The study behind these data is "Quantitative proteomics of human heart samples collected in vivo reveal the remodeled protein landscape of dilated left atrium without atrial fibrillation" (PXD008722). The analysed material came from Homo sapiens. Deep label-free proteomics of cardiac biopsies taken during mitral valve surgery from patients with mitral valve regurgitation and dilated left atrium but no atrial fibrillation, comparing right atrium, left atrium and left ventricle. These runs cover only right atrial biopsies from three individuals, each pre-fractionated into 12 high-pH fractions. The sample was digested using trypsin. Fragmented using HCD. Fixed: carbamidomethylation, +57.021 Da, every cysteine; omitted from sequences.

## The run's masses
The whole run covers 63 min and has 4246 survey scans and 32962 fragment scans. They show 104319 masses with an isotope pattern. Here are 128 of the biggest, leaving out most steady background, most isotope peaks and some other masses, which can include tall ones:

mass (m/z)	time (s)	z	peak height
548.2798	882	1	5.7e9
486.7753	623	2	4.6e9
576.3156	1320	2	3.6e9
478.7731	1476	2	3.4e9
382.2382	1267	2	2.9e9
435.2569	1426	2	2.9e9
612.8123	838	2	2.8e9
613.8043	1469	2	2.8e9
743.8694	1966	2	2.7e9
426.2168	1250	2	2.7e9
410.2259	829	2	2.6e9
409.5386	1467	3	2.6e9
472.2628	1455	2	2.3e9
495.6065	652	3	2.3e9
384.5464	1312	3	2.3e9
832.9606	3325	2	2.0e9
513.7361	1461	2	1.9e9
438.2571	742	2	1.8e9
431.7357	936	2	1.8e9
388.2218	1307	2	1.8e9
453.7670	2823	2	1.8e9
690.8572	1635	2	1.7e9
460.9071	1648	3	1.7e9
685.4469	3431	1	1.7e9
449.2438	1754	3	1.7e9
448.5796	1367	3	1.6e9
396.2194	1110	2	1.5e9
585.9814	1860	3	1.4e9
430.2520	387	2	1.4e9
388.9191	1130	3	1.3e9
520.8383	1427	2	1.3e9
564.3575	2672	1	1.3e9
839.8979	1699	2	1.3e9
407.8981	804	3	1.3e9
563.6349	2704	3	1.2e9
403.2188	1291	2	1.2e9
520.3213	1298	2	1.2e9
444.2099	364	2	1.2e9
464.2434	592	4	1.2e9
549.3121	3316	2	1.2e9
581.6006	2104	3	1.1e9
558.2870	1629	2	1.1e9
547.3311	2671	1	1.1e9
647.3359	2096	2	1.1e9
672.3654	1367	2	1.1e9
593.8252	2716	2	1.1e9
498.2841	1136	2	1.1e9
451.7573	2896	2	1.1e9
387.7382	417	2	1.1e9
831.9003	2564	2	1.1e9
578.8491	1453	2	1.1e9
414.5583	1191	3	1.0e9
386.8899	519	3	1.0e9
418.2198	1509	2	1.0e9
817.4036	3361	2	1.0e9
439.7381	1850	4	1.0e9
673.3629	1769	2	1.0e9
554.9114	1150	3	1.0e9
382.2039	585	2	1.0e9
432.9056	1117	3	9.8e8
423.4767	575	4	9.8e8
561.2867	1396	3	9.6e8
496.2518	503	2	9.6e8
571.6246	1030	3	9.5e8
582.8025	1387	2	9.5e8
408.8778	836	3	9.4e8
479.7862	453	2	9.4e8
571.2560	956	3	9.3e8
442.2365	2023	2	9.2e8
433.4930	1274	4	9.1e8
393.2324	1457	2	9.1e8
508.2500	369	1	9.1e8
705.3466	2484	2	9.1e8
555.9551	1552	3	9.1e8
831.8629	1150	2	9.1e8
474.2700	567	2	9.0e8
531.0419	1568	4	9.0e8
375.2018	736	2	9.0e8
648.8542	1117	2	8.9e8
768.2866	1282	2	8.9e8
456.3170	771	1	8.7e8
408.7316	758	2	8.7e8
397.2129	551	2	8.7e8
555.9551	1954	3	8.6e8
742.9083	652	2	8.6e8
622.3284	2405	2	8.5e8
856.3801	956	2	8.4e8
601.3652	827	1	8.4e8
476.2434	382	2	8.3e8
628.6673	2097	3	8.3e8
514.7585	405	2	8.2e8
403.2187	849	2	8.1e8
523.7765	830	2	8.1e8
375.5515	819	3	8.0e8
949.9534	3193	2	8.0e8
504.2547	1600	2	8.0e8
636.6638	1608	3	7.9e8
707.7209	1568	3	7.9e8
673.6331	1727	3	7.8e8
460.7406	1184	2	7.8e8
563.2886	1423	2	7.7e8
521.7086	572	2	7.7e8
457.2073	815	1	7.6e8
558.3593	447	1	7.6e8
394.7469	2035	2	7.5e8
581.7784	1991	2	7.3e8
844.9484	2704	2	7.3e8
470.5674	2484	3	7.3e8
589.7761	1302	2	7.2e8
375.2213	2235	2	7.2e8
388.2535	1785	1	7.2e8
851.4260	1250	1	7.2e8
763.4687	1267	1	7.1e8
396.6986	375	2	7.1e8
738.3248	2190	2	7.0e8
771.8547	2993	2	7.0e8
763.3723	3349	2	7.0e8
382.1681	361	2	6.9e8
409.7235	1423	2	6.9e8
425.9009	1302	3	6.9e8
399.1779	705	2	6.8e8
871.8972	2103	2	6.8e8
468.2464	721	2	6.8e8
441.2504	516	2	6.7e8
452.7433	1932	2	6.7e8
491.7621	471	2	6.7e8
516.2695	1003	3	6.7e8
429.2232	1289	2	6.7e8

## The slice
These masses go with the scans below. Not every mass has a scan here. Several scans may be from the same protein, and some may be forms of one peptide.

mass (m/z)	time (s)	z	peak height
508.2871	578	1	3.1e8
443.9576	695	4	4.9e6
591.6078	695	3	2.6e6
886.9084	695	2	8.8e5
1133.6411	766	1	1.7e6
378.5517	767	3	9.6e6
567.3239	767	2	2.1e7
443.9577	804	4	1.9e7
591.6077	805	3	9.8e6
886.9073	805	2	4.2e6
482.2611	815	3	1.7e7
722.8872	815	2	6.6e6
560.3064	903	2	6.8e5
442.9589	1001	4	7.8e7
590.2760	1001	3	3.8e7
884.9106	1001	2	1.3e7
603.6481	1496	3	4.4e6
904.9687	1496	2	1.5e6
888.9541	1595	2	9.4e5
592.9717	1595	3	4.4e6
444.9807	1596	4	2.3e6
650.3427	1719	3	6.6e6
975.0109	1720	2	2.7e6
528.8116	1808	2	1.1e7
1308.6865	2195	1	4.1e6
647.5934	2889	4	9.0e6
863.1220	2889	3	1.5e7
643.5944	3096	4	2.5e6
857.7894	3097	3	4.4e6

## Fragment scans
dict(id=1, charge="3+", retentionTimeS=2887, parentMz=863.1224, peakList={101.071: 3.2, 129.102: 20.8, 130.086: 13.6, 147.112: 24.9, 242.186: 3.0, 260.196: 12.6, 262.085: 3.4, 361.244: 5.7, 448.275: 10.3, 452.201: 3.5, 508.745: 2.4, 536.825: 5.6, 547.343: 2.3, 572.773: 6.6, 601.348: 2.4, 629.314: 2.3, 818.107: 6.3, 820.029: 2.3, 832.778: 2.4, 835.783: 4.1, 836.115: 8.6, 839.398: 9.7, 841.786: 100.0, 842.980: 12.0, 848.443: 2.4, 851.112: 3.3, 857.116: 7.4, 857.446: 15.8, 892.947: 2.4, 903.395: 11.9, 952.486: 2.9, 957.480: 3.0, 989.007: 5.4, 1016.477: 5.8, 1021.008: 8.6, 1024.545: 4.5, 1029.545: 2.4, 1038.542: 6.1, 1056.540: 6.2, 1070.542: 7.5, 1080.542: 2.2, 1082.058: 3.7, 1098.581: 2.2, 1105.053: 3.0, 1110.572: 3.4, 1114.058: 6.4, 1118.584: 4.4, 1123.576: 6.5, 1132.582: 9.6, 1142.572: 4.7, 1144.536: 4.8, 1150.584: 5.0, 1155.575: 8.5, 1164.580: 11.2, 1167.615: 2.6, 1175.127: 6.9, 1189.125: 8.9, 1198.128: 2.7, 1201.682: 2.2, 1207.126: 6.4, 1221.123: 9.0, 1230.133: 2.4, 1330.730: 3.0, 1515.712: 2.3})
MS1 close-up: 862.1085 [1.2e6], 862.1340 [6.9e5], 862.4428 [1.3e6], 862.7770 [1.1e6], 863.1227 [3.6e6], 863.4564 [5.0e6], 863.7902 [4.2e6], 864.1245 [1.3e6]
Annotated peaks: 147.112 (y1 +K), 260.196 (y2 +L), 361.244 (y3 +T), 448.275 (y4 +S), 547.343 (y5 +V), 536.825 (y9^2), 1201.682 (y10 +E), 601.348 (y10^2), 1330.730 (y11 +E), 842.980 (y14^2 +LQL), 262.085 (b2 +NM[+15.9949]), 903.395 (b7), 452.201 (b7^2), 1016.477 (b8 +L), 508.745 (b8^2), 1144.536 (b9 +Q), 572.773 (b9^2), 629.314 (b10^2 +L), 1515.712 (b12 +EE), 892.947 (b14^2 +LR), 1021.008 (b16^2 +QQ), 1070.542 (b17^2 +V), 1114.058 (b18^2 +S), 1164.580 (b19^2 +T), 1221.123 (b20^2 +L), 129.102 (y1-H2O), 130.086 (y1-NH3), 242.186 (y2-H2O), 1098.581 (y18-NH3^2), 839.398 (b7-CH4SO), 952.486 (b8-CH4SO), 1080.542 (b9-CH4SO), 1105.053 (b18-H2O^2), 1155.575 (b19-H2O^2), 841.786 (p-CH4SO^3), 857.116 (p-H2O^3), 857.446 (p-NH3^3), 101.071 (immonium Q)
Peptide: NM[+15.9949]IREQDLQLEELRQQVSTLK (99%)
Source protein: General vesicular transport factor p115 (USO1, O60763)

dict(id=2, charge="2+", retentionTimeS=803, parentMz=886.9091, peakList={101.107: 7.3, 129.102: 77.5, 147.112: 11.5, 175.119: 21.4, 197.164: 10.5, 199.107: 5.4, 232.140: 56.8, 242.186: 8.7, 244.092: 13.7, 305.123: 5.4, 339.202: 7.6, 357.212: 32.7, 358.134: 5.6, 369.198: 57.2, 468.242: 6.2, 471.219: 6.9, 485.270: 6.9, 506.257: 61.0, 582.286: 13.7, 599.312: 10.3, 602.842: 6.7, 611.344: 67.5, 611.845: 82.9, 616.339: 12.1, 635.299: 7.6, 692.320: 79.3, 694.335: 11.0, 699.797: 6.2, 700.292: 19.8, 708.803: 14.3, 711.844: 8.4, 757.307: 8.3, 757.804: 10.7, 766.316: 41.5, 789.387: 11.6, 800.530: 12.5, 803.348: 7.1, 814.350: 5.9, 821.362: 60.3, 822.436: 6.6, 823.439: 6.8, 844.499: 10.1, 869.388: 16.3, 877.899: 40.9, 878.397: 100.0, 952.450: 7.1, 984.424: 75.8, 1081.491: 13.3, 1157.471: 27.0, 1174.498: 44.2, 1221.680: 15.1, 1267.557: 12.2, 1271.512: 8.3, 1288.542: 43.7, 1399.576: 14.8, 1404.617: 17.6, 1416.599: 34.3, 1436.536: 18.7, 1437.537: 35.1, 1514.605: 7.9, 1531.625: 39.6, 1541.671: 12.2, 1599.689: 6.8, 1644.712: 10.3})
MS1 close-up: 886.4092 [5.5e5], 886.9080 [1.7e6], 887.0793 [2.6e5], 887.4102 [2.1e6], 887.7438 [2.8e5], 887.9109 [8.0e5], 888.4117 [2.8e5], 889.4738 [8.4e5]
Annotated peaks: 175.119 (y1 +R), 232.140 (y2 +G), 369.198 (y3 +H), 506.257 (y4 +H), 635.299 (y5 +E), 692.320 (y6 +G), 821.362 (y7 +E), 984.424 (y8 +Y), 1174.498 (y9 +W[+3.9949]), 1288.542 (y10 +N), 1416.599 (y11 +Q), 708.803 (y11^2), 1531.625 (y12 +D), 766.316 (y12^2), 1644.712 (y13 +I), 242.186 (b2 +KI), 357.212 (b3 +D), 485.270 (b4 +Q), 599.312 (b5 +N), 789.387 (b6 +W[+3.9949]), 952.450 (b7 +Y), 1081.491 (b8 +E), 1267.557 (b10 +GE), 1404.617 (b11 +H), 1541.671 (b12 +H), 803.348 (y7-H2O), 1157.471 (y9-NH3), 1271.512 (y10-NH3), 1399.576 (y11-NH3), 699.797 (y11-H2O^2), 700.292 (y11-NH3^2), 1514.605 (y12-NH3), 757.307 (y12-H2O^2), 757.804 (y12-NH3^2), 814.350 (y13-NH3^2), 339.202 (b3-H2O), 468.242 (b4-NH3), 582.286 (b5-NH3), 101.107 (a1), 877.899 (p-H2O^2), 878.397 (p-NH3^2), 244.092 (int. DQ), 305.123 (int. NW[+3.9949]), 358.134 (int. DQN), 471.219 (int. IDQN)
Peptide: KIDQNW[+3.9949]YEGEHHGR (90%)
Source protein: Isoform 10 of Sorbin and SH3 domain-containing protein 2 (SORBS2, O94875-10) (or a close relative)

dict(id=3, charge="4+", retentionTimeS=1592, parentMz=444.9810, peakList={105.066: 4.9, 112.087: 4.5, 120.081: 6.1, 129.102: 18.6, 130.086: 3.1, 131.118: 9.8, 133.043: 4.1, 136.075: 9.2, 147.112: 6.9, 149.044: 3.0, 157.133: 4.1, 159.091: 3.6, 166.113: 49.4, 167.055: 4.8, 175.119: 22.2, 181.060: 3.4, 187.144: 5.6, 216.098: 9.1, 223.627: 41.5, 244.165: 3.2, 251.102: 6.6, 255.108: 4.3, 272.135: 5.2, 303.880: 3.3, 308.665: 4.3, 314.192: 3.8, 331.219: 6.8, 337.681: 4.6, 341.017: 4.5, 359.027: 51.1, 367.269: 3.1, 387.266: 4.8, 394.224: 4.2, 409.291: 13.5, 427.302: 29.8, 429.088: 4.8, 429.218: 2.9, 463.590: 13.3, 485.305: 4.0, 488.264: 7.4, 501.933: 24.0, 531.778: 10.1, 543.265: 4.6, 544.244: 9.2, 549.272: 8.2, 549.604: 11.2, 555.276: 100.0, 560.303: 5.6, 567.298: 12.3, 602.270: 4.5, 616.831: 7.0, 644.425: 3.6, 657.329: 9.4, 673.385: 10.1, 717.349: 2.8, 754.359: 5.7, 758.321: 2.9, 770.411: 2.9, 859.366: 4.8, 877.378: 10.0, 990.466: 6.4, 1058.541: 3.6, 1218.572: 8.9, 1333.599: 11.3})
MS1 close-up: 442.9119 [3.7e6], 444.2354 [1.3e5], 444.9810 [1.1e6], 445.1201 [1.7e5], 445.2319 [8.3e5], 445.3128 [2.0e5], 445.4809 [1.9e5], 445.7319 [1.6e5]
Annotated peaks: 175.119 (y1 +R), 331.219 (y2 +R), 166.113 (y2^2), 223.627 (y3^2 +D), 337.681 (y5^2 +LD), 394.224 (y6^2 +L), 488.264 (y8^2 +ST), 531.778 (y9^2 +S), 567.298 (y10^2 +A), 616.831 (y11^2 +V), 463.590 (y12^3 +R), 501.933 (y13^3 +D), 555.276 (y14^3 +C), 990.466 (b9), 314.192 (y2-NH3), 429.218 (y3-NH3), 543.265 (y4-H2O), 544.244 (y4-NH3), 272.135 (y4-H2O^2), 657.329 (y5-NH3), 770.411 (y6-NH3), 112.087 (immonium R-NH3), 133.043 (immonium C(cam))
Peptide: LCDRVASSTLLDDRR (99%)
Source protein: General vesicular transport factor p115 (USO1, O60763)

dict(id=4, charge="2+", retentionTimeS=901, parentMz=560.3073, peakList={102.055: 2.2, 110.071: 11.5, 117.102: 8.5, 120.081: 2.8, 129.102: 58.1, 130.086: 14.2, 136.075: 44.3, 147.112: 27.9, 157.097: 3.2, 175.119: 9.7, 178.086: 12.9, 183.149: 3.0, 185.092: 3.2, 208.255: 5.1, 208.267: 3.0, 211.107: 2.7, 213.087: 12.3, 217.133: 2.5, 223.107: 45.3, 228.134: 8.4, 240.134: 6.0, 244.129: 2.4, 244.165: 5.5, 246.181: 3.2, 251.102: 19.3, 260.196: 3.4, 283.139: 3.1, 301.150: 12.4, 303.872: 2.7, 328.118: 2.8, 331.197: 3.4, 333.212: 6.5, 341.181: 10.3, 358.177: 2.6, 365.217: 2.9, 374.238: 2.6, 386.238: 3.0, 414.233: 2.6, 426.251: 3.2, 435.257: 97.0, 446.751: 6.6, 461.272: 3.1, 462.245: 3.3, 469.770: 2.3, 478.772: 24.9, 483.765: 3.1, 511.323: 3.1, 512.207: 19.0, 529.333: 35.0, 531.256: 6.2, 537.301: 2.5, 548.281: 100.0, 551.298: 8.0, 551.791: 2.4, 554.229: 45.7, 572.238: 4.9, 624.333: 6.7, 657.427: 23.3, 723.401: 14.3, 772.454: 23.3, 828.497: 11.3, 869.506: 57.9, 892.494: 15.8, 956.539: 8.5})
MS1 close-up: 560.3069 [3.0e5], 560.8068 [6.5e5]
Annotated peaks: 147.112 (y1 +K), 246.181 (y2 +V), 333.212 (y3 +S), 529.333 (y5 +PV), 657.427 (y6 +K), 772.454 (y7 +D), 869.506 (y8 +P), 435.257 (y8^2), 956.539 (y9 +S), 478.772 (y9^2), 251.102 (b2 +YS), 129.102 (y1-H2O), 130.086 (y1-NH3), 511.323 (y5-H2O), 426.251 (y8-H2O^2), 469.770 (y9-H2O^2), 223.107 (a2), 551.298 (p-H2O^2), 551.791 (p-NH3^2), 157.097 (int. SP-CO), 185.092 (int. SP), 213.087 (int. PD), 244.129 (int. DK), 341.181 (int. PDK), 537.301 (int. PDKPV), 624.333 (int. PDKPVS), 136.075 (immonium Y)
Peptide: YSPDKPVSVK (99%)
Source protein: Sodium bicarbonate cotransporter 3 (SLC4A7, Q9Y6M7)

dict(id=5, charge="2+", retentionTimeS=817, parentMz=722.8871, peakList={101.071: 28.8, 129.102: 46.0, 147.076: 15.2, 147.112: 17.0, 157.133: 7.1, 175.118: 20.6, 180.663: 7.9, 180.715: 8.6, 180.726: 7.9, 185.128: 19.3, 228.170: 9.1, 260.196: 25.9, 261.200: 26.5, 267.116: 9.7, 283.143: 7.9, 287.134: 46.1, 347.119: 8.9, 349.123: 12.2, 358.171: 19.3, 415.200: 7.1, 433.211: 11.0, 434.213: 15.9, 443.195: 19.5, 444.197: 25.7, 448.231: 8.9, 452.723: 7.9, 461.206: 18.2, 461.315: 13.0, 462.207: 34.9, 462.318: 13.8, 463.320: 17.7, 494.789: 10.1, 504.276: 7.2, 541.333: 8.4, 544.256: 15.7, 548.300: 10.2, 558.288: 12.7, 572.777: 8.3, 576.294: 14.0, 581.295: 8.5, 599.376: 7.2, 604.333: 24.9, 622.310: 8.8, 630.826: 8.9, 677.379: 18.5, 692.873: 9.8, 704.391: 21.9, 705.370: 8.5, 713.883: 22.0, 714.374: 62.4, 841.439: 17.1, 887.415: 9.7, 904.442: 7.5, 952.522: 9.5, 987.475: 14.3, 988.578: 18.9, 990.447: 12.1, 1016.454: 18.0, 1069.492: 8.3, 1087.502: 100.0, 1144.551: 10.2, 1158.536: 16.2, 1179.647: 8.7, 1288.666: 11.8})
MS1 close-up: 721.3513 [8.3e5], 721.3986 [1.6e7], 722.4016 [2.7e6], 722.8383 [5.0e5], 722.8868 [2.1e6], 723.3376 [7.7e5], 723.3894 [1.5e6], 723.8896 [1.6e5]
Annotated peaks: 175.118 (y1 +R), 448.231 (y3 +IC), 604.333 (y4 +R), 904.442 (y7 +QGD), 452.723 (y7^2), 581.295 (y9^2 +KE), 630.826 (y10^2 +V), 185.128 (b2 +AL), 541.333 (b5 +VKE), 841.439 (b8 +QGD), 887.415 (y7-NH3), 1016.454 (y8-NH3), 1144.551 (y9-NH3), 572.777 (y9-NH3^2), 622.310 (y10-NH3^2), 157.133 (a2), 713.883 (p-H2O^2), 714.374 (p-NH3^2), 101.071 (immonium Q)
Peptide: ALVKEQGDRICR (99%)
Source protein: Coronin-1B (CORO1B, Q9BR76)

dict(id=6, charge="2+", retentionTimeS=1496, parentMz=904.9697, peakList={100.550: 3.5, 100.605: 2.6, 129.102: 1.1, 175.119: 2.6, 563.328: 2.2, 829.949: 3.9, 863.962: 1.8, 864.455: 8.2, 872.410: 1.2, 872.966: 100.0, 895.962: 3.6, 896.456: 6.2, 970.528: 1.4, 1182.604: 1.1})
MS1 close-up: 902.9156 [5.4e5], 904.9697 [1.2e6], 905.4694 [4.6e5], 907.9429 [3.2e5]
Annotated peaks: 175.119 (y1 +R), 563.328 (y4 +FIQ), 970.528 (b8), 1182.604 (b10-CH4SO), 872.966 (p-CH4SO^2), 895.962 (p-H2O^2), 896.456 (p-NH3^2)
Peptide: RKLVSQEEM[+15.9949]EFIQR (60%)
Source protein: Alpha-ketoglutarate dehydrogenase component 4 (KGD4, P82909), if the peptide is right

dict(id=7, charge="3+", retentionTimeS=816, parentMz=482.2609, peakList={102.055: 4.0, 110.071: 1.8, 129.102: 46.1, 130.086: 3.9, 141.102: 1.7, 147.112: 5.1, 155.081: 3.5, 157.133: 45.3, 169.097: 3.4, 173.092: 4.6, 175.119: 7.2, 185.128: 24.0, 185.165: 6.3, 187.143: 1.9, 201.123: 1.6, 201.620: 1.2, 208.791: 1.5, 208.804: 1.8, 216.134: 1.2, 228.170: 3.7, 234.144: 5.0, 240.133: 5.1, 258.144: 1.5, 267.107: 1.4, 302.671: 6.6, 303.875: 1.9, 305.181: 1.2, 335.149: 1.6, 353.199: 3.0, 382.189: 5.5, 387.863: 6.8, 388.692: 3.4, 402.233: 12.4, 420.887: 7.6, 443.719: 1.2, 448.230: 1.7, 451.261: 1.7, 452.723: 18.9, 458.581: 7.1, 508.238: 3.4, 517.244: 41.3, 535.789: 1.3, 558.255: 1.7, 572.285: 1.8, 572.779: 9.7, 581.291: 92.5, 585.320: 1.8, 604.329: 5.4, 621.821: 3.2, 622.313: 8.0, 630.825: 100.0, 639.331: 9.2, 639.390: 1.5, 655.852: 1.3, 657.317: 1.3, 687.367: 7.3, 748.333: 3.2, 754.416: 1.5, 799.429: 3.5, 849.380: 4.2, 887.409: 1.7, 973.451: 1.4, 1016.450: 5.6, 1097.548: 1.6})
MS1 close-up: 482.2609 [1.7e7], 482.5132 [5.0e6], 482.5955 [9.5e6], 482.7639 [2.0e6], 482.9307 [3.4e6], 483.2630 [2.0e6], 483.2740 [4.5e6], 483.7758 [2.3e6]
The same neutral mass as scan 5, at another charge and at about the same time. Shared peaks include that scan's b2, y1, y3, y4, y7^2, y9^2 and y10^2.
Annotated peaks: 175.119 (y1 +R), 335.149 (y2 +C), 448.230 (y3 +I), 604.329 (y4 +R), 302.671 (y4^2), 388.692 (y6^2 +GD), 452.723 (y7^2 +Q), 517.244 (y8^2 +E), 581.291 (y9^2 +K), 387.863 (y9^3), 630.825 (y10^2 +V), 420.887 (y10^3), 687.367 (y11^2 +L), 458.581 (y11^3), 185.128 (b2 +AL), 887.409 (y7-NH3), 443.719 (y7-H2O^2), 1016.450 (y8-NH3), 508.238 (y8-H2O^2), 572.285 (y9-H2O^2), 572.779 (y9-NH3^2), 621.821 (y10-H2O^2), 622.313 (y10-NH3^2), 157.133 (a2), 228.170 (int. VK), 240.133 (int. KE-H2O), 258.144 (int. KE), 102.055 (immonium E)
Peptide: ALVKEQGDRICR (99%)
Source protein: Coronin-1B (CORO1B, Q9BR76)

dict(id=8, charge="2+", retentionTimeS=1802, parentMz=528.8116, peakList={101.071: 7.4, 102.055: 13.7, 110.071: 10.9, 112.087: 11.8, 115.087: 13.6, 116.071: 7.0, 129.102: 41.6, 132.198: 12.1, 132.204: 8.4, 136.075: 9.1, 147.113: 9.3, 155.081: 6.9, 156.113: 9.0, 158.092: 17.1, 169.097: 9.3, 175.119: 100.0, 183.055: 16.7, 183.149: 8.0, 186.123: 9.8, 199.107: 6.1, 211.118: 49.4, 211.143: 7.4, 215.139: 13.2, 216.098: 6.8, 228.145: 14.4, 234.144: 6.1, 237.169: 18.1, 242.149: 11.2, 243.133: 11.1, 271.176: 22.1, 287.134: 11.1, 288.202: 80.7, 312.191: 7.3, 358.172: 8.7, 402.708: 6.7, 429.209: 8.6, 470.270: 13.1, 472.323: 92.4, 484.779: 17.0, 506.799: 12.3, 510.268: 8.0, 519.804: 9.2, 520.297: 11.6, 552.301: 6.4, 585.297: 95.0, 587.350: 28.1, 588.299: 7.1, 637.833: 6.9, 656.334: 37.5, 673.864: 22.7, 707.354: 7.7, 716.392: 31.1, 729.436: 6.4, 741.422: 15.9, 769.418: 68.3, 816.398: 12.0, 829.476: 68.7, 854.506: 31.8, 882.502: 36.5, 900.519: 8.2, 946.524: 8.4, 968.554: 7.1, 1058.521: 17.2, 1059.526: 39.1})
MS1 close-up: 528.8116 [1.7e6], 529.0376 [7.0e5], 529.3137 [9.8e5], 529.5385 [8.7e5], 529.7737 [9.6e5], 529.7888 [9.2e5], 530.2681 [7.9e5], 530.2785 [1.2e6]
Annotated peaks: 175.119 (y1 +R), 288.202 (y2 +L), 472.323 (y4 +AL), 587.350 (y5 +D), 716.392 (y6 +E), 829.476 (y7 +L), 228.145 (b2 +AR), 470.270 (b4 +LE), 585.297 (b5 +D), 656.334 (b6 +A), 769.418 (b7 +L), 882.502 (b8 +L), 158.092 (y1-NH3), 271.176 (y2-NH3), 968.554 (y8-NH3), 484.779 (y8-NH3^2), 211.118 (b2-NH3), 741.422 (a7), 854.506 (a8), 519.804 (p-H2O^2), 520.297 (p-NH3^2), 215.139 (int. LE-CO), 243.133 (int. LE), 102.055 (immonium E), 112.087 (immonium R-NH3)
Peptide: ARLEDALLR (99%)
Source protein: Synemin (SYNM, O15061)

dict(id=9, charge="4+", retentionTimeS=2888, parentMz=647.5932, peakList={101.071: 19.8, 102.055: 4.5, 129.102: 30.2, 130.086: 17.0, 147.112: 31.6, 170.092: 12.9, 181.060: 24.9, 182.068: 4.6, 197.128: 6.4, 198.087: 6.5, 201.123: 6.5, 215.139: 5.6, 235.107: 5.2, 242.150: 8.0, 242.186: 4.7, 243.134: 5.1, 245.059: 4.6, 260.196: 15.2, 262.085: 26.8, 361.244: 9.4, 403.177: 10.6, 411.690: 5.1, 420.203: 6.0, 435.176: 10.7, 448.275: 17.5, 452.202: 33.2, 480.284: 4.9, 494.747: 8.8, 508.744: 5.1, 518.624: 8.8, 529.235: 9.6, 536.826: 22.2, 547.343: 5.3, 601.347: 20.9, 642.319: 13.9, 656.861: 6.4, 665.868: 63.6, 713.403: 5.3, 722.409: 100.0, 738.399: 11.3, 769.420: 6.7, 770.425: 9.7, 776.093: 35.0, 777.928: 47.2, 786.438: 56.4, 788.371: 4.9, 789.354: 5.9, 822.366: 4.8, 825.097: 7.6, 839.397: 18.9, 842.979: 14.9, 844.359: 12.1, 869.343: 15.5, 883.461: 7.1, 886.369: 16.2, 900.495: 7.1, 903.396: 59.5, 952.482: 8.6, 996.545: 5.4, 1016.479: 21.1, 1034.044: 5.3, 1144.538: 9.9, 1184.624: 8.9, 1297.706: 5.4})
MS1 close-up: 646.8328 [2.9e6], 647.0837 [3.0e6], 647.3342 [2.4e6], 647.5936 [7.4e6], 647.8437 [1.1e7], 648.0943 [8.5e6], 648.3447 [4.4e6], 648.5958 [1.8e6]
The same neutral mass as scan 1, in a different charge state and at about the same time. The peaks in common include scan 1's y1, y2, y3, y4, y5, y9^2, y10^2 and y14^2.
Annotated peaks: 147.112 (y1 +K), 260.196 (y2 +L), 361.244 (y3 +T), 448.275 (y4 +S), 547.343 (y5 +V), 480.284 (y8^2 +RQQ), 536.826 (y9^2 +L), 601.347 (y10^2 +E), 665.868 (y11^2 +E), 722.409 (y12^2 +L), 786.438 (y13^2 +Q), 842.979 (y14^2 +L), 900.495 (y15^2 +D), 738.399 (y18^3 +REQ), 776.093 (y19^3 +I), 825.097 (y20^3 +M[+15.9949]), 262.085 (b2 +NM[+15.9949]), 788.371 (b6), 903.396 (b7 +D), 452.202 (b7^2), 1016.479 (b8 +L), 508.744 (b8^2), 1144.538 (b9 +Q), 129.102 (y1-H2O), 130.086 (y1-NH3), 242.186 (y2-H2O), 656.861 (y11-H2O^2), 713.403 (y12-H2O^2), 777.928 (y13-NH3^2), 198.087 (b2-CH4SO), 245.059 (b2-NH3), 839.397 (b7-CH4SO), 886.369 (b7-NH3), 952.482 (b8-CH4SO), 197.128 (int. TL-H2O), 215.139 (int. TL), 242.150 (int. LQ), 243.134 (int. LE), 529.235 (int. REQD), 101.071 (immonium Q), 102.055 (immonium E)
Peptide: NM[+15.9949]IREQDLQLEELRQQVSTLK (99%)
Source protein: General vesicular transport factor p115 (USO1, O60763)

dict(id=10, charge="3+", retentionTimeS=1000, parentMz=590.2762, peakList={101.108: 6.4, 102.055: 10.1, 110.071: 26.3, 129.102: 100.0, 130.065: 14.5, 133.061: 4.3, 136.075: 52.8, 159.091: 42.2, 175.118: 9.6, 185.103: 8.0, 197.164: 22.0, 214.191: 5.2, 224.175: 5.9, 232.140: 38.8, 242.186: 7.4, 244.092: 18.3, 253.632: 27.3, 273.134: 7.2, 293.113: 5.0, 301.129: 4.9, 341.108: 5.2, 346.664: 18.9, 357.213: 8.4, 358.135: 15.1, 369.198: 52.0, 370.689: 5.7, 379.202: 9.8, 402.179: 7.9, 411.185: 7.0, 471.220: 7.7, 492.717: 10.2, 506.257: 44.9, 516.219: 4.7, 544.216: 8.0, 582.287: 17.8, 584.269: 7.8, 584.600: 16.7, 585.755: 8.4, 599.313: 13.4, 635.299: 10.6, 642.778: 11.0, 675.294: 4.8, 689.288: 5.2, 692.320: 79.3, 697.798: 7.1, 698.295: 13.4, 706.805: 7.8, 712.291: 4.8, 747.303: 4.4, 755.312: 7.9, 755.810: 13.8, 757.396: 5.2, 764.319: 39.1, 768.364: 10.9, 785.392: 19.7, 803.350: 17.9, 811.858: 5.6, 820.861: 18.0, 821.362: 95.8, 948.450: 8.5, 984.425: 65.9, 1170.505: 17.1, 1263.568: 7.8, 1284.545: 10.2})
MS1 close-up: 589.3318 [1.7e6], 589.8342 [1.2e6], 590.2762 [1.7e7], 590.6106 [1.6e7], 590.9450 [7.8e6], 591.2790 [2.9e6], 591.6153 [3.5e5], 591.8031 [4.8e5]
Against scan 2, this peptide measures about 4.00 Da lighter. The peaks in common include that scan's y1, y2, y3, y4, y5, y6, y7 and y8. Shifted by that mass: scan 2's b6 to 785.392, b7 to 948.450, b10 to 1263.568, y9 to 1170.505, y10 to 1284.545.
Annotated peaks: 175.118 (y1 +R), 232.140 (y2 +G), 369.198 (y3 +H), 185.103 (y3^2), 506.257 (y4 +H), 253.632 (y4^2), 635.299 (y5 +E), 692.320 (y6 +G), 346.664 (y6^2), 821.362 (y7 +E), 411.185 (y7^2), 984.425 (y8 +Y), 492.717 (y8^2), 1170.505 (y9 +W), 585.755 (y9^2), 1284.545 (y10 +N), 642.778 (y10^2), 706.805 (y11^2 +Q), 764.319 (y12^2 +D), 820.861 (y13^2 +I), 242.186 (b2 +KI), 357.213 (b3 +D), 599.313 (b5 +QN), 785.392 (b6 +W), 948.450 (b7 +Y), 1263.568 (b10 +EGE), 675.294 (y6-NH3), 803.350 (y7-H2O), 402.179 (y7-H2O^2), 697.798 (y11-H2O^2), 698.295 (y11-NH3^2), 755.312 (y12-H2O^2), 755.810 (y12-NH3^2), 811.858 (y13-H2O^2), 224.175 (b2-H2O), 582.287 (b5-NH3), 768.364 (b6-NH3), 101.108 (a1), 214.191 (a2), 757.396 (a6), 584.269 (p-H2O^3), 584.600 (p-NH3^3), 244.092 (int. DQ), 273.134 (int. NW-CO), 293.113 (int. YE), 301.129 (int. NW), 358.135 (int. DQN), 471.220 (int. IDQN), 544.216 (int. DQNW), 102.055 (immonium E), 110.071 (immonium H), 136.075 (immonium Y), 159.091 (immonium W)
Peptide: KIDQNWYEGEHHGR (99%)
Source protein: Isoform 10 of Sorbin and SH3 domain-containing protein 2 (SORBS2, O94875-10) (or a close relative)

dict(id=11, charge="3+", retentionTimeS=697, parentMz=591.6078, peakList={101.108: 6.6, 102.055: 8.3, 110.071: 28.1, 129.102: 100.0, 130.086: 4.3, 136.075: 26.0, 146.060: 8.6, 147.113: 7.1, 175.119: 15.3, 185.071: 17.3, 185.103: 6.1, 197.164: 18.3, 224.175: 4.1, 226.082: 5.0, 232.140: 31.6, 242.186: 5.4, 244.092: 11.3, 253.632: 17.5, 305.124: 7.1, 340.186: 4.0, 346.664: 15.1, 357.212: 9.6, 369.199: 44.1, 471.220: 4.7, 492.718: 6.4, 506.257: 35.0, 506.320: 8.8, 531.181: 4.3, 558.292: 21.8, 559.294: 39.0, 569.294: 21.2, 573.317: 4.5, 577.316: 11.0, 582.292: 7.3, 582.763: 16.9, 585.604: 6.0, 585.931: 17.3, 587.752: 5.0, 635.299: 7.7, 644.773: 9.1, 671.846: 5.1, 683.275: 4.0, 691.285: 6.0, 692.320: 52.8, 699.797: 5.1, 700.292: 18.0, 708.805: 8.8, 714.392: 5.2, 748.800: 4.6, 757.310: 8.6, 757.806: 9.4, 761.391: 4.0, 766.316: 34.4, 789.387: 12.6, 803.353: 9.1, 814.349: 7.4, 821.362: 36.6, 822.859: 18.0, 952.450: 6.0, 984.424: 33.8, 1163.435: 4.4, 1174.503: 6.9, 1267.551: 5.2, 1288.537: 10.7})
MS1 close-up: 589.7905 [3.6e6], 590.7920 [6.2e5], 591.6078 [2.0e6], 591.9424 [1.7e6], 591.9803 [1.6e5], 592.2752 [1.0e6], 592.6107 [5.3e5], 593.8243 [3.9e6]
The same neutral mass as scan 2, in a different charge state, but 2 min earlier. Shared peaks include that scan's y5, y6, y7, y8, y9, y10, y11^2 and y12^2.
Annotated peaks: 175.119 (y1 +R), 232.140 (y2 +G), 369.199 (y3 +H), 185.103 (y3^2), 506.257 (y4 +H), 253.632 (y4^2), 635.299 (y5 +E), 692.320 (y6 +G), 346.664 (y6^2), 821.362 (y7 +E), 984.424 (y8 +Y), 492.718 (y8^2), 1174.503 (y9 +W[+3.9949]), 587.752 (y9^2), 1288.537 (y10 +N), 644.773 (y10^2), 708.805 (y11^2 +Q), 766.316 (y12^2 +D), 822.859 (y13^2 +I), 242.186 (b2 +KI), 357.212 (b3 +D), 789.387 (b6 +QNW[+3.9949]), 952.450 (b7 +Y), 1267.551 (b10 +EGE), 803.353 (y7-H2O), 699.797 (y11-H2O^2), 700.292 (y11-NH3^2), 757.310 (y12-H2O^2), 757.806 (y12-NH3^2), 814.349 (y13-NH3^2), 224.175 (b2-H2O), 340.186 (b3-NH3), 582.292 (b5-NH3), 101.108 (a1), 761.391 (a6), 585.604 (p-H2O^3), 585.931 (p-NH3^3), 244.092 (int. DQ), 305.124 (int. NW[+3.9949]), 471.220 (int. IDQN), 102.055 (immonium E), 110.071 (immonium H), 136.075 (immonium Y)
Peptide: KIDQNW[+3.9949]YEGEHHGR (90%)
Source protein: Isoform 10 of Sorbin and SH3 domain-containing protein 2 (SORBS2, O94875-10) (or a close relative)

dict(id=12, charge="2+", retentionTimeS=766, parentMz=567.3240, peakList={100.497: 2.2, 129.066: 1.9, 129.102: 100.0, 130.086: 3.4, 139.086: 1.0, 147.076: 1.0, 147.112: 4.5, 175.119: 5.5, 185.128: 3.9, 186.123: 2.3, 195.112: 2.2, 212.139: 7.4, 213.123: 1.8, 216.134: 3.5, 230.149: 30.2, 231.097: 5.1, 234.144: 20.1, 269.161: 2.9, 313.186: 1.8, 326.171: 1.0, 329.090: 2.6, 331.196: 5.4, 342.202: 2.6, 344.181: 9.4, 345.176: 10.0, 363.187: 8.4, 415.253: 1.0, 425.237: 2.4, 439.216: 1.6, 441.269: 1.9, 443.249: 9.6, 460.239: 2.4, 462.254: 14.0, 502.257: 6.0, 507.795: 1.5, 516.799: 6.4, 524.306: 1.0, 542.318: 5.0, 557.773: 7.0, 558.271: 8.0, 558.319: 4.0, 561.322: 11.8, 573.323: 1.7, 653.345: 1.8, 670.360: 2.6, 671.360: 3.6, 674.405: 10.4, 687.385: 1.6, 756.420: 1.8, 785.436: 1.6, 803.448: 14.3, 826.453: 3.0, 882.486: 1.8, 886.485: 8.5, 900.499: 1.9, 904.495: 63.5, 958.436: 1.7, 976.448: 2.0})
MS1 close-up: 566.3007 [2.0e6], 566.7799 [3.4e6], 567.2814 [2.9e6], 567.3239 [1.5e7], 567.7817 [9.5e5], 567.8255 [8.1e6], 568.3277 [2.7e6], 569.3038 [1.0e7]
Annotated peaks: 147.112 (y1 +K), 234.144 (y2 +S), 363.187 (y3 +E), 462.254 (y4 +V), 561.322 (y5 +V), 674.405 (y6 +I), 803.448 (y7 +E), 904.495 (y8 +T), 516.799 (y9^2 +K), 230.149 (b2 +TK), 331.196 (b3 +T), 460.239 (b4 +E), 573.323 (b5 +I), 900.499 (b8 +VVE), 129.102 (y1-H2O), 130.086 (y1-NH3), 216.134 (y2-H2O), 345.176 (y3-H2O), 785.436 (y7-H2O), 886.485 (y8-H2O), 507.795 (y9-H2O^2), 212.139 (b2-H2O), 213.123 (b2-NH3), 313.186 (b3-H2O), 882.486 (b8-H2O), 558.319 (p-H2O^2), 231.097 (int. TE), 326.171 (int. TEI-H2O), 342.202 (int. EIV), 344.181 (int. TEI), 441.269 (int. EIVV), 443.249 (int. TEIV)
Peptide: TKTEIVVESK (99%)
Source protein: Synemin (SYNM, O15061)

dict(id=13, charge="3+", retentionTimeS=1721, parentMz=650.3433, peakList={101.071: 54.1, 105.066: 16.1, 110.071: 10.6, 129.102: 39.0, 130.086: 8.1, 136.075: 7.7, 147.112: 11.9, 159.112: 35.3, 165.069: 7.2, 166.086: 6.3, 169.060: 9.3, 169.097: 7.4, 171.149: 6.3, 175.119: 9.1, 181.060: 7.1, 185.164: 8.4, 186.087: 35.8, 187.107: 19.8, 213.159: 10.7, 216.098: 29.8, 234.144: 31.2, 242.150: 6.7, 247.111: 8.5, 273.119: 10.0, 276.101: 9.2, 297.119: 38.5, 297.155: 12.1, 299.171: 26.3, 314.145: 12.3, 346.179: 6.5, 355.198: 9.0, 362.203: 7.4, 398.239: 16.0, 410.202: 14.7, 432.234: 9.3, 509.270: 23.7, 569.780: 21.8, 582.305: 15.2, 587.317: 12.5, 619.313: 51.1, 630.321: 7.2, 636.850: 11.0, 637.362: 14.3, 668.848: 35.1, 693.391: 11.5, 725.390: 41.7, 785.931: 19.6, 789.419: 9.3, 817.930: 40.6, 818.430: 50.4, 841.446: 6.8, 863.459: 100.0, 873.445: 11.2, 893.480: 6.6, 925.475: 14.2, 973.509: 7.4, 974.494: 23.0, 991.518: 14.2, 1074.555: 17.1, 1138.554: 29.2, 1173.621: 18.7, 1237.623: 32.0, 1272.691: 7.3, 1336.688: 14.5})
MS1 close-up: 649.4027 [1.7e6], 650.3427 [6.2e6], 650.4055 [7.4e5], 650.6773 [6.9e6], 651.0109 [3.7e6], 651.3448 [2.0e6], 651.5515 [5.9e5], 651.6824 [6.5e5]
Annotated peaks: 147.112 (y1 +K), 234.144 (y2 +S), 362.203 (y3 +Q), 509.270 (y4 +F), 637.362 (y5 +K), 863.459 (y7 +PE), 432.234 (y7^2), 991.518 (y8 +Q), 1138.554 (y9 +M[+15.9949]), 569.780 (y9^2), 1237.623 (y10 +V), 619.313 (y10^2), 1336.688 (y11 +V), 668.848 (y11^2), 725.390 (y12^2 +L), 789.419 (y13^2 +Q), 817.930 (y14^2 +G), 925.475 (y16^2 +SQ), 187.107 (b2 +VS), 129.102 (y1-H2O), 130.086 (y1-NH3), 973.509 (y8-H2O), 974.494 (y8-NH3), 1074.555 (y9-CH4SO), 1173.621 (y10-CH4SO), 587.317 (y10-CH4SO^2), 1272.691 (y11-CH4SO), 636.850 (y11-CH4SO^2), 693.391 (y12-CH4SO^2), 785.931 (y14-CH4SO^2), 873.445 (y15-NH3^2), 893.480 (y16-CH4SO^2), 169.097 (b2-H2O), 297.155 (b3-H2O), 159.112 (a2), 185.164 (int. LV-CO), 186.087 (int. QG), 213.159 (int. LV), 216.098 (int. SQ), 242.150 (int. QL), 247.111 (int. VM[+15.9949]), 273.119 (int. SQG), 276.101 (int. M[+15.9949]Q), 299.171 (int. GQL), 314.145 (int. QGQ), 346.179 (int. VVM[+15.9949]), 355.198 (int. PEK), 398.239 (int. GQLV), 630.321 (int. PEKFQ), 101.071 (immonium Q), 818.430 (y14^2 13C)
Peptide: VSQGQLVVM[+15.9949]QPEKFQSK (99%)
Source protein: Protein disulfide-isomerase A4 (PDIA4, P13667)

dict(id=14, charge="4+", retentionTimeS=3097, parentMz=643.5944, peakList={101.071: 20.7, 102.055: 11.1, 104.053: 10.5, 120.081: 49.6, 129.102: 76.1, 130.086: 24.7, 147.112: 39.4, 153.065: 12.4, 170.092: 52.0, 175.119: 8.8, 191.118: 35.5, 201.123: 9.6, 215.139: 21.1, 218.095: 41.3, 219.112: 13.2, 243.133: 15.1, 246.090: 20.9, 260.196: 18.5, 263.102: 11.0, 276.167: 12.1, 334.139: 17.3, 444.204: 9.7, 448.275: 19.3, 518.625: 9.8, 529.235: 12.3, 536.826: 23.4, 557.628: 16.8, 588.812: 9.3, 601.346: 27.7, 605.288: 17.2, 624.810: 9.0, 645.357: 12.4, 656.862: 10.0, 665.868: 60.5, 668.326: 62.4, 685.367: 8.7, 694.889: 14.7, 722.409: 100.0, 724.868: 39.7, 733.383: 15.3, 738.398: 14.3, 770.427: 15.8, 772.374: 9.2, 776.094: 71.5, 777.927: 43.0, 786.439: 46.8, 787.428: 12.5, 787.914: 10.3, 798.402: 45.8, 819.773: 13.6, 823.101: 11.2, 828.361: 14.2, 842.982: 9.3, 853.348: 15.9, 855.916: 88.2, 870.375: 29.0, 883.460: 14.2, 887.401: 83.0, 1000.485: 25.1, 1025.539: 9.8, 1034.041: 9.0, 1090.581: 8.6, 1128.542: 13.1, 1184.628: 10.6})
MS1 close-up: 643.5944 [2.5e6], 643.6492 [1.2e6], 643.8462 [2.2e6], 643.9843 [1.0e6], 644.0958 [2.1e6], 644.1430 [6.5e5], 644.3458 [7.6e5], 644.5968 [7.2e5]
Relative to scan 9, this peptide measures about 16.00 Da lighter. Shared peaks include that scan's y9^2, y10^2, y11^2, y12^2, y13^2, y14^2, y18^3 and y19^3. Shifted by that mass, divided by the ion's charge: that scan's b2 to 246.090, b6 to 772.374, b7 to 887.401, b7^2 to 444.204, b8 to 1000.485.
Annotated peaks: 147.112 (y1 +K), 260.196 (y2 +L), 448.275 (y4 +ST), 536.826 (y9^2), 601.346 (y10^2 +E), 665.868 (y11^2 +E), 722.409 (y12^2 +L), 786.439 (y13^2 +Q), 842.982 (y14^2 +L), 738.398 (y18^3), 776.094 (y19^3 +I), 819.773 (y20^3 +M), 246.090 (b2 +NM), 772.374 (b6), 887.401 (b7 +D), 444.204 (b7^2), 1000.485 (b8 +L), 1128.542 (b9 +Q), 129.102 (y1-H2O), 130.086 (y1-NH3), 656.862 (y11-H2O^2), 777.927 (y13-NH3^2), 870.375 (b7-NH3), 218.095 (a2), 215.139 (int. TL), 243.133 (int. LE), 529.235 (int. REQD), 101.071 (immonium Q), 102.055 (immonium E), 104.053 (immonium M)
Peptide: NMIREQDLQLEELRQQVSTLK (99%)
Source protein: General vesicular transport factor p115 (USO1, O60763)

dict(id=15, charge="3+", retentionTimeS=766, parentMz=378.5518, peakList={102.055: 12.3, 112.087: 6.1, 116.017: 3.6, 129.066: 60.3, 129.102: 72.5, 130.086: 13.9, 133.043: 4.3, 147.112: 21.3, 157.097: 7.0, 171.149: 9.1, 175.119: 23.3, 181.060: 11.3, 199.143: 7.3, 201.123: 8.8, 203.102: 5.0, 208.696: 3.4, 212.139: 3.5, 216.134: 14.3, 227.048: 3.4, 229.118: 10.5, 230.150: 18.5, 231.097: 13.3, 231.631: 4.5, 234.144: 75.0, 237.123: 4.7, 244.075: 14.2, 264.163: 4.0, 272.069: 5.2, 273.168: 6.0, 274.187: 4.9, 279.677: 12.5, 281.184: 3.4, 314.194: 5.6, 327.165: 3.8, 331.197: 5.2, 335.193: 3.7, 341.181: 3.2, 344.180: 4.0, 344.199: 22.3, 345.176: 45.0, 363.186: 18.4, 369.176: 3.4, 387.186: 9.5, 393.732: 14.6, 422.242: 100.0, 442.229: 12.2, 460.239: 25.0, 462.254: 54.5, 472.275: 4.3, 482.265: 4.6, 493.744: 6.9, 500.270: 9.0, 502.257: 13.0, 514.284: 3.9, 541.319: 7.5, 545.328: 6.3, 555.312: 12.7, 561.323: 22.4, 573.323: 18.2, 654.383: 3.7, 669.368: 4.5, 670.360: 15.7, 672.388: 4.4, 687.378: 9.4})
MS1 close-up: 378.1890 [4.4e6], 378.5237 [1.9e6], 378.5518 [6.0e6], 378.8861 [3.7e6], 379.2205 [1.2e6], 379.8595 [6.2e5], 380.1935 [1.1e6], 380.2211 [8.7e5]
The same neutral mass as scan 12, in a different charge state and at about the same time. The peaks in common include scan 12's b3, b4, b5, y1, y2, y3, y4 and y5.
Annotated peaks: 147.112 (y1 +K), 234.144 (y2 +S), 363.186 (y3 +E), 462.254 (y4 +V), 231.631 (y4^2), 561.323 (y5 +V), 230.150 (b2 +TK), 331.197 (b3 +T), 460.239 (b4 +E), 573.323 (b5 +I), 672.388 (b6 +V), 129.102 (y1-H2O), 130.086 (y1-NH3), 216.134 (y2-H2O), 345.176 (y3-H2O), 212.139 (b2-H2O), 157.097 (b3-H2O^2), 442.229 (b4-H2O), 555.312 (b5-H2O), 654.383 (b6-H2O), 545.328 (a5), 171.149 (int. VV-CO), 199.143 (int. VV), 201.123 (int. VE-CO), 203.102 (int. TE-CO), 229.118 (int. VE), 231.097 (int. TE), 344.180 (int. TEI), 472.275 (int. KTEI), 102.055 (immonium E)
Peptide: TKTEIVVESK (99%)
Source protein: Synemin (SYNM, O15061)

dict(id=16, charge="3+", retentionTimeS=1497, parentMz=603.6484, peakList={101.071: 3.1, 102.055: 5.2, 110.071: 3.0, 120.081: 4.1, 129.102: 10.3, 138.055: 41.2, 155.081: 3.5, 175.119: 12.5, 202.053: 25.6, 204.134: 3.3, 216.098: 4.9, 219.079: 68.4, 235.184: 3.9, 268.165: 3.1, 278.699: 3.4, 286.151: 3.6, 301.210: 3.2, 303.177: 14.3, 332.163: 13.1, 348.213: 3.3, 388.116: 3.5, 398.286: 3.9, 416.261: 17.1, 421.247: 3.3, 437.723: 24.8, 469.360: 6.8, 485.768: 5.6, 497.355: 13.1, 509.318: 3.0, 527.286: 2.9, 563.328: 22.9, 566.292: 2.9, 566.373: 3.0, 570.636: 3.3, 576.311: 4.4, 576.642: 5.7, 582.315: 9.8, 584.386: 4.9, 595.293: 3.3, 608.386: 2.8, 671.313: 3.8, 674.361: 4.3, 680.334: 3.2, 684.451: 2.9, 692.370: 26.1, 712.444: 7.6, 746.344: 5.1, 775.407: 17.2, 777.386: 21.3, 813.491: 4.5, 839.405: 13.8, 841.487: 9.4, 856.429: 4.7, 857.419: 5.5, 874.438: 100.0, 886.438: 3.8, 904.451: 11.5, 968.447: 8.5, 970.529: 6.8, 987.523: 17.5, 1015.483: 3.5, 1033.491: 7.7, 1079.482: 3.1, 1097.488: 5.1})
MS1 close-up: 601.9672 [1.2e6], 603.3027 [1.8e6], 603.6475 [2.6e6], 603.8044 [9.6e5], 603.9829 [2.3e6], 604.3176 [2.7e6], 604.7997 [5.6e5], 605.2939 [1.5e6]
Annotated peaks: 175.119 (y1 +R), 303.177 (y2 +Q), 416.261 (y3 +I), 563.328 (y4 +F), 692.370 (y5 +E), 839.405 (y6 +M[+15.9949]), 968.447 (y7 +E), 1097.488 (y8 +E), 398.286 (b3 +RKL), 497.355 (b4 +V), 584.386 (b5 +S), 712.444 (b6 +Q), 841.487 (b7 +E), 421.247 (b7^2), 970.529 (b8 +E), 485.768 (b8^2), 286.151 (y2-NH3), 674.361 (y5-H2O), 775.407 (y6-CH4SO), 904.451 (y7-CH4SO), 1033.491 (y8-CH4SO), 1079.482 (y8-H2O), 566.373 (b5-H2O), 348.213 (b6-NH3^2), 469.360 (a4), 684.451 (a6), 813.491 (a7), 582.315 (p-CH4SO^3), 101.071 (immonium Q), 102.055 (immonium E), 120.081 (immonium F)
Peptide: RKLVSQEEM[+15.9949]EFIQR (99%)
Source protein: Alpha-ketoglutarate dehydrogenase component 4 (KGD4, P82909)
Another precursor seems to contribute: AM[+15.9949]LPPNSFQGK (2+, m/z 603.30): 204.134 (y2), 219.079 (b2), 332.163 (b3), 566.292 (y5), 680.334 (y6), 777.386 (y7), 874.438 (y8), 987.523 (y9)

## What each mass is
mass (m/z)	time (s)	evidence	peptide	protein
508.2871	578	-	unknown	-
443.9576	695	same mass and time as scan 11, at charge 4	KIDQNW[+3.9949]YEGEHHGR	SORBS2 (or a close relative)
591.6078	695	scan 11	KIDQNW[+3.9949]YEGEHHGR	SORBS2 (or a close relative)
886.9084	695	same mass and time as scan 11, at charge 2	KIDQNW[+3.9949]YEGEHHGR	SORBS2 (or a close relative)
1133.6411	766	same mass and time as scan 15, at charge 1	TKTEIVVESK	SYNM
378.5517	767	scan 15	TKTEIVVESK	SYNM
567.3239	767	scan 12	TKTEIVVESK	SYNM
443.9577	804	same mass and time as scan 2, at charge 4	KIDQNW[+3.9949]YEGEHHGR	SORBS2 (or a close relative)
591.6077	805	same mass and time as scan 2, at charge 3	KIDQNW[+3.9949]YEGEHHGR	SORBS2 (or a close relative)
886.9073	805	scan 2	KIDQNW[+3.9949]YEGEHHGR	SORBS2 (or a close relative)
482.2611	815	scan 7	ALVKEQGDRICR	CORO1B
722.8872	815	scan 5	ALVKEQGDRICR	CORO1B
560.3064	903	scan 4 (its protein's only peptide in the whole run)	YSPDKPVSVK	SLC4A7 (rests on one peptide)
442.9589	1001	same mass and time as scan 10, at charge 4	KIDQNWYEGEHHGR	SORBS2 (or a close relative)
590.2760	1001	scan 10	KIDQNWYEGEHHGR	SORBS2 (or a close relative)
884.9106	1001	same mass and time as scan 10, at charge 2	KIDQNWYEGEHHGR	SORBS2 (or a close relative)
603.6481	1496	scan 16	RKLVSQEEM[+15.9949]EFIQR	KGD4
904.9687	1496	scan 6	RKLVSQEEM[+15.9949]EFIQR (uncertain)	KGD4, if the peptide is right
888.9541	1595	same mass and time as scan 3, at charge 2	LCDRVASSTLLDDRR	USO1
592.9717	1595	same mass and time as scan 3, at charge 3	LCDRVASSTLLDDRR	USO1
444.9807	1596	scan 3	LCDRVASSTLLDDRR	USO1
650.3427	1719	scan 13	VSQGQLVVM[+15.9949]QPEKFQSK	PDIA4
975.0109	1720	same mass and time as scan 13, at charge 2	VSQGQLVVM[+15.9949]QPEKFQSK	PDIA4
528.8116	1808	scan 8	ARLEDALLR	SYNM
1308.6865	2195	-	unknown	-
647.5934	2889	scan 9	NM[+15.9949]IREQDLQLEELRQQVSTLK	USO1
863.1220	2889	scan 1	NM[+15.9949]IREQDLQLEELRQQVSTLK	USO1
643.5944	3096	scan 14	NMIREQDLQLEELRQQVSTLK	USO1
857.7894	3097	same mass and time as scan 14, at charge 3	NMIREQDLQLEELRQQVSTLK	USO1

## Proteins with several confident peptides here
- Scans 1, 3, 9 and 14: 2 peptides of General vesicular transport factor p115 (USO1, O60763). These scans cover residues 26-40 and 657-677 of its 962 residues.
- Scans 8, 12 and 15: 2 peptides of Synemin (SYNM, O15061). These scans cover residues 249-257 and 682-691 of its 1565 residues.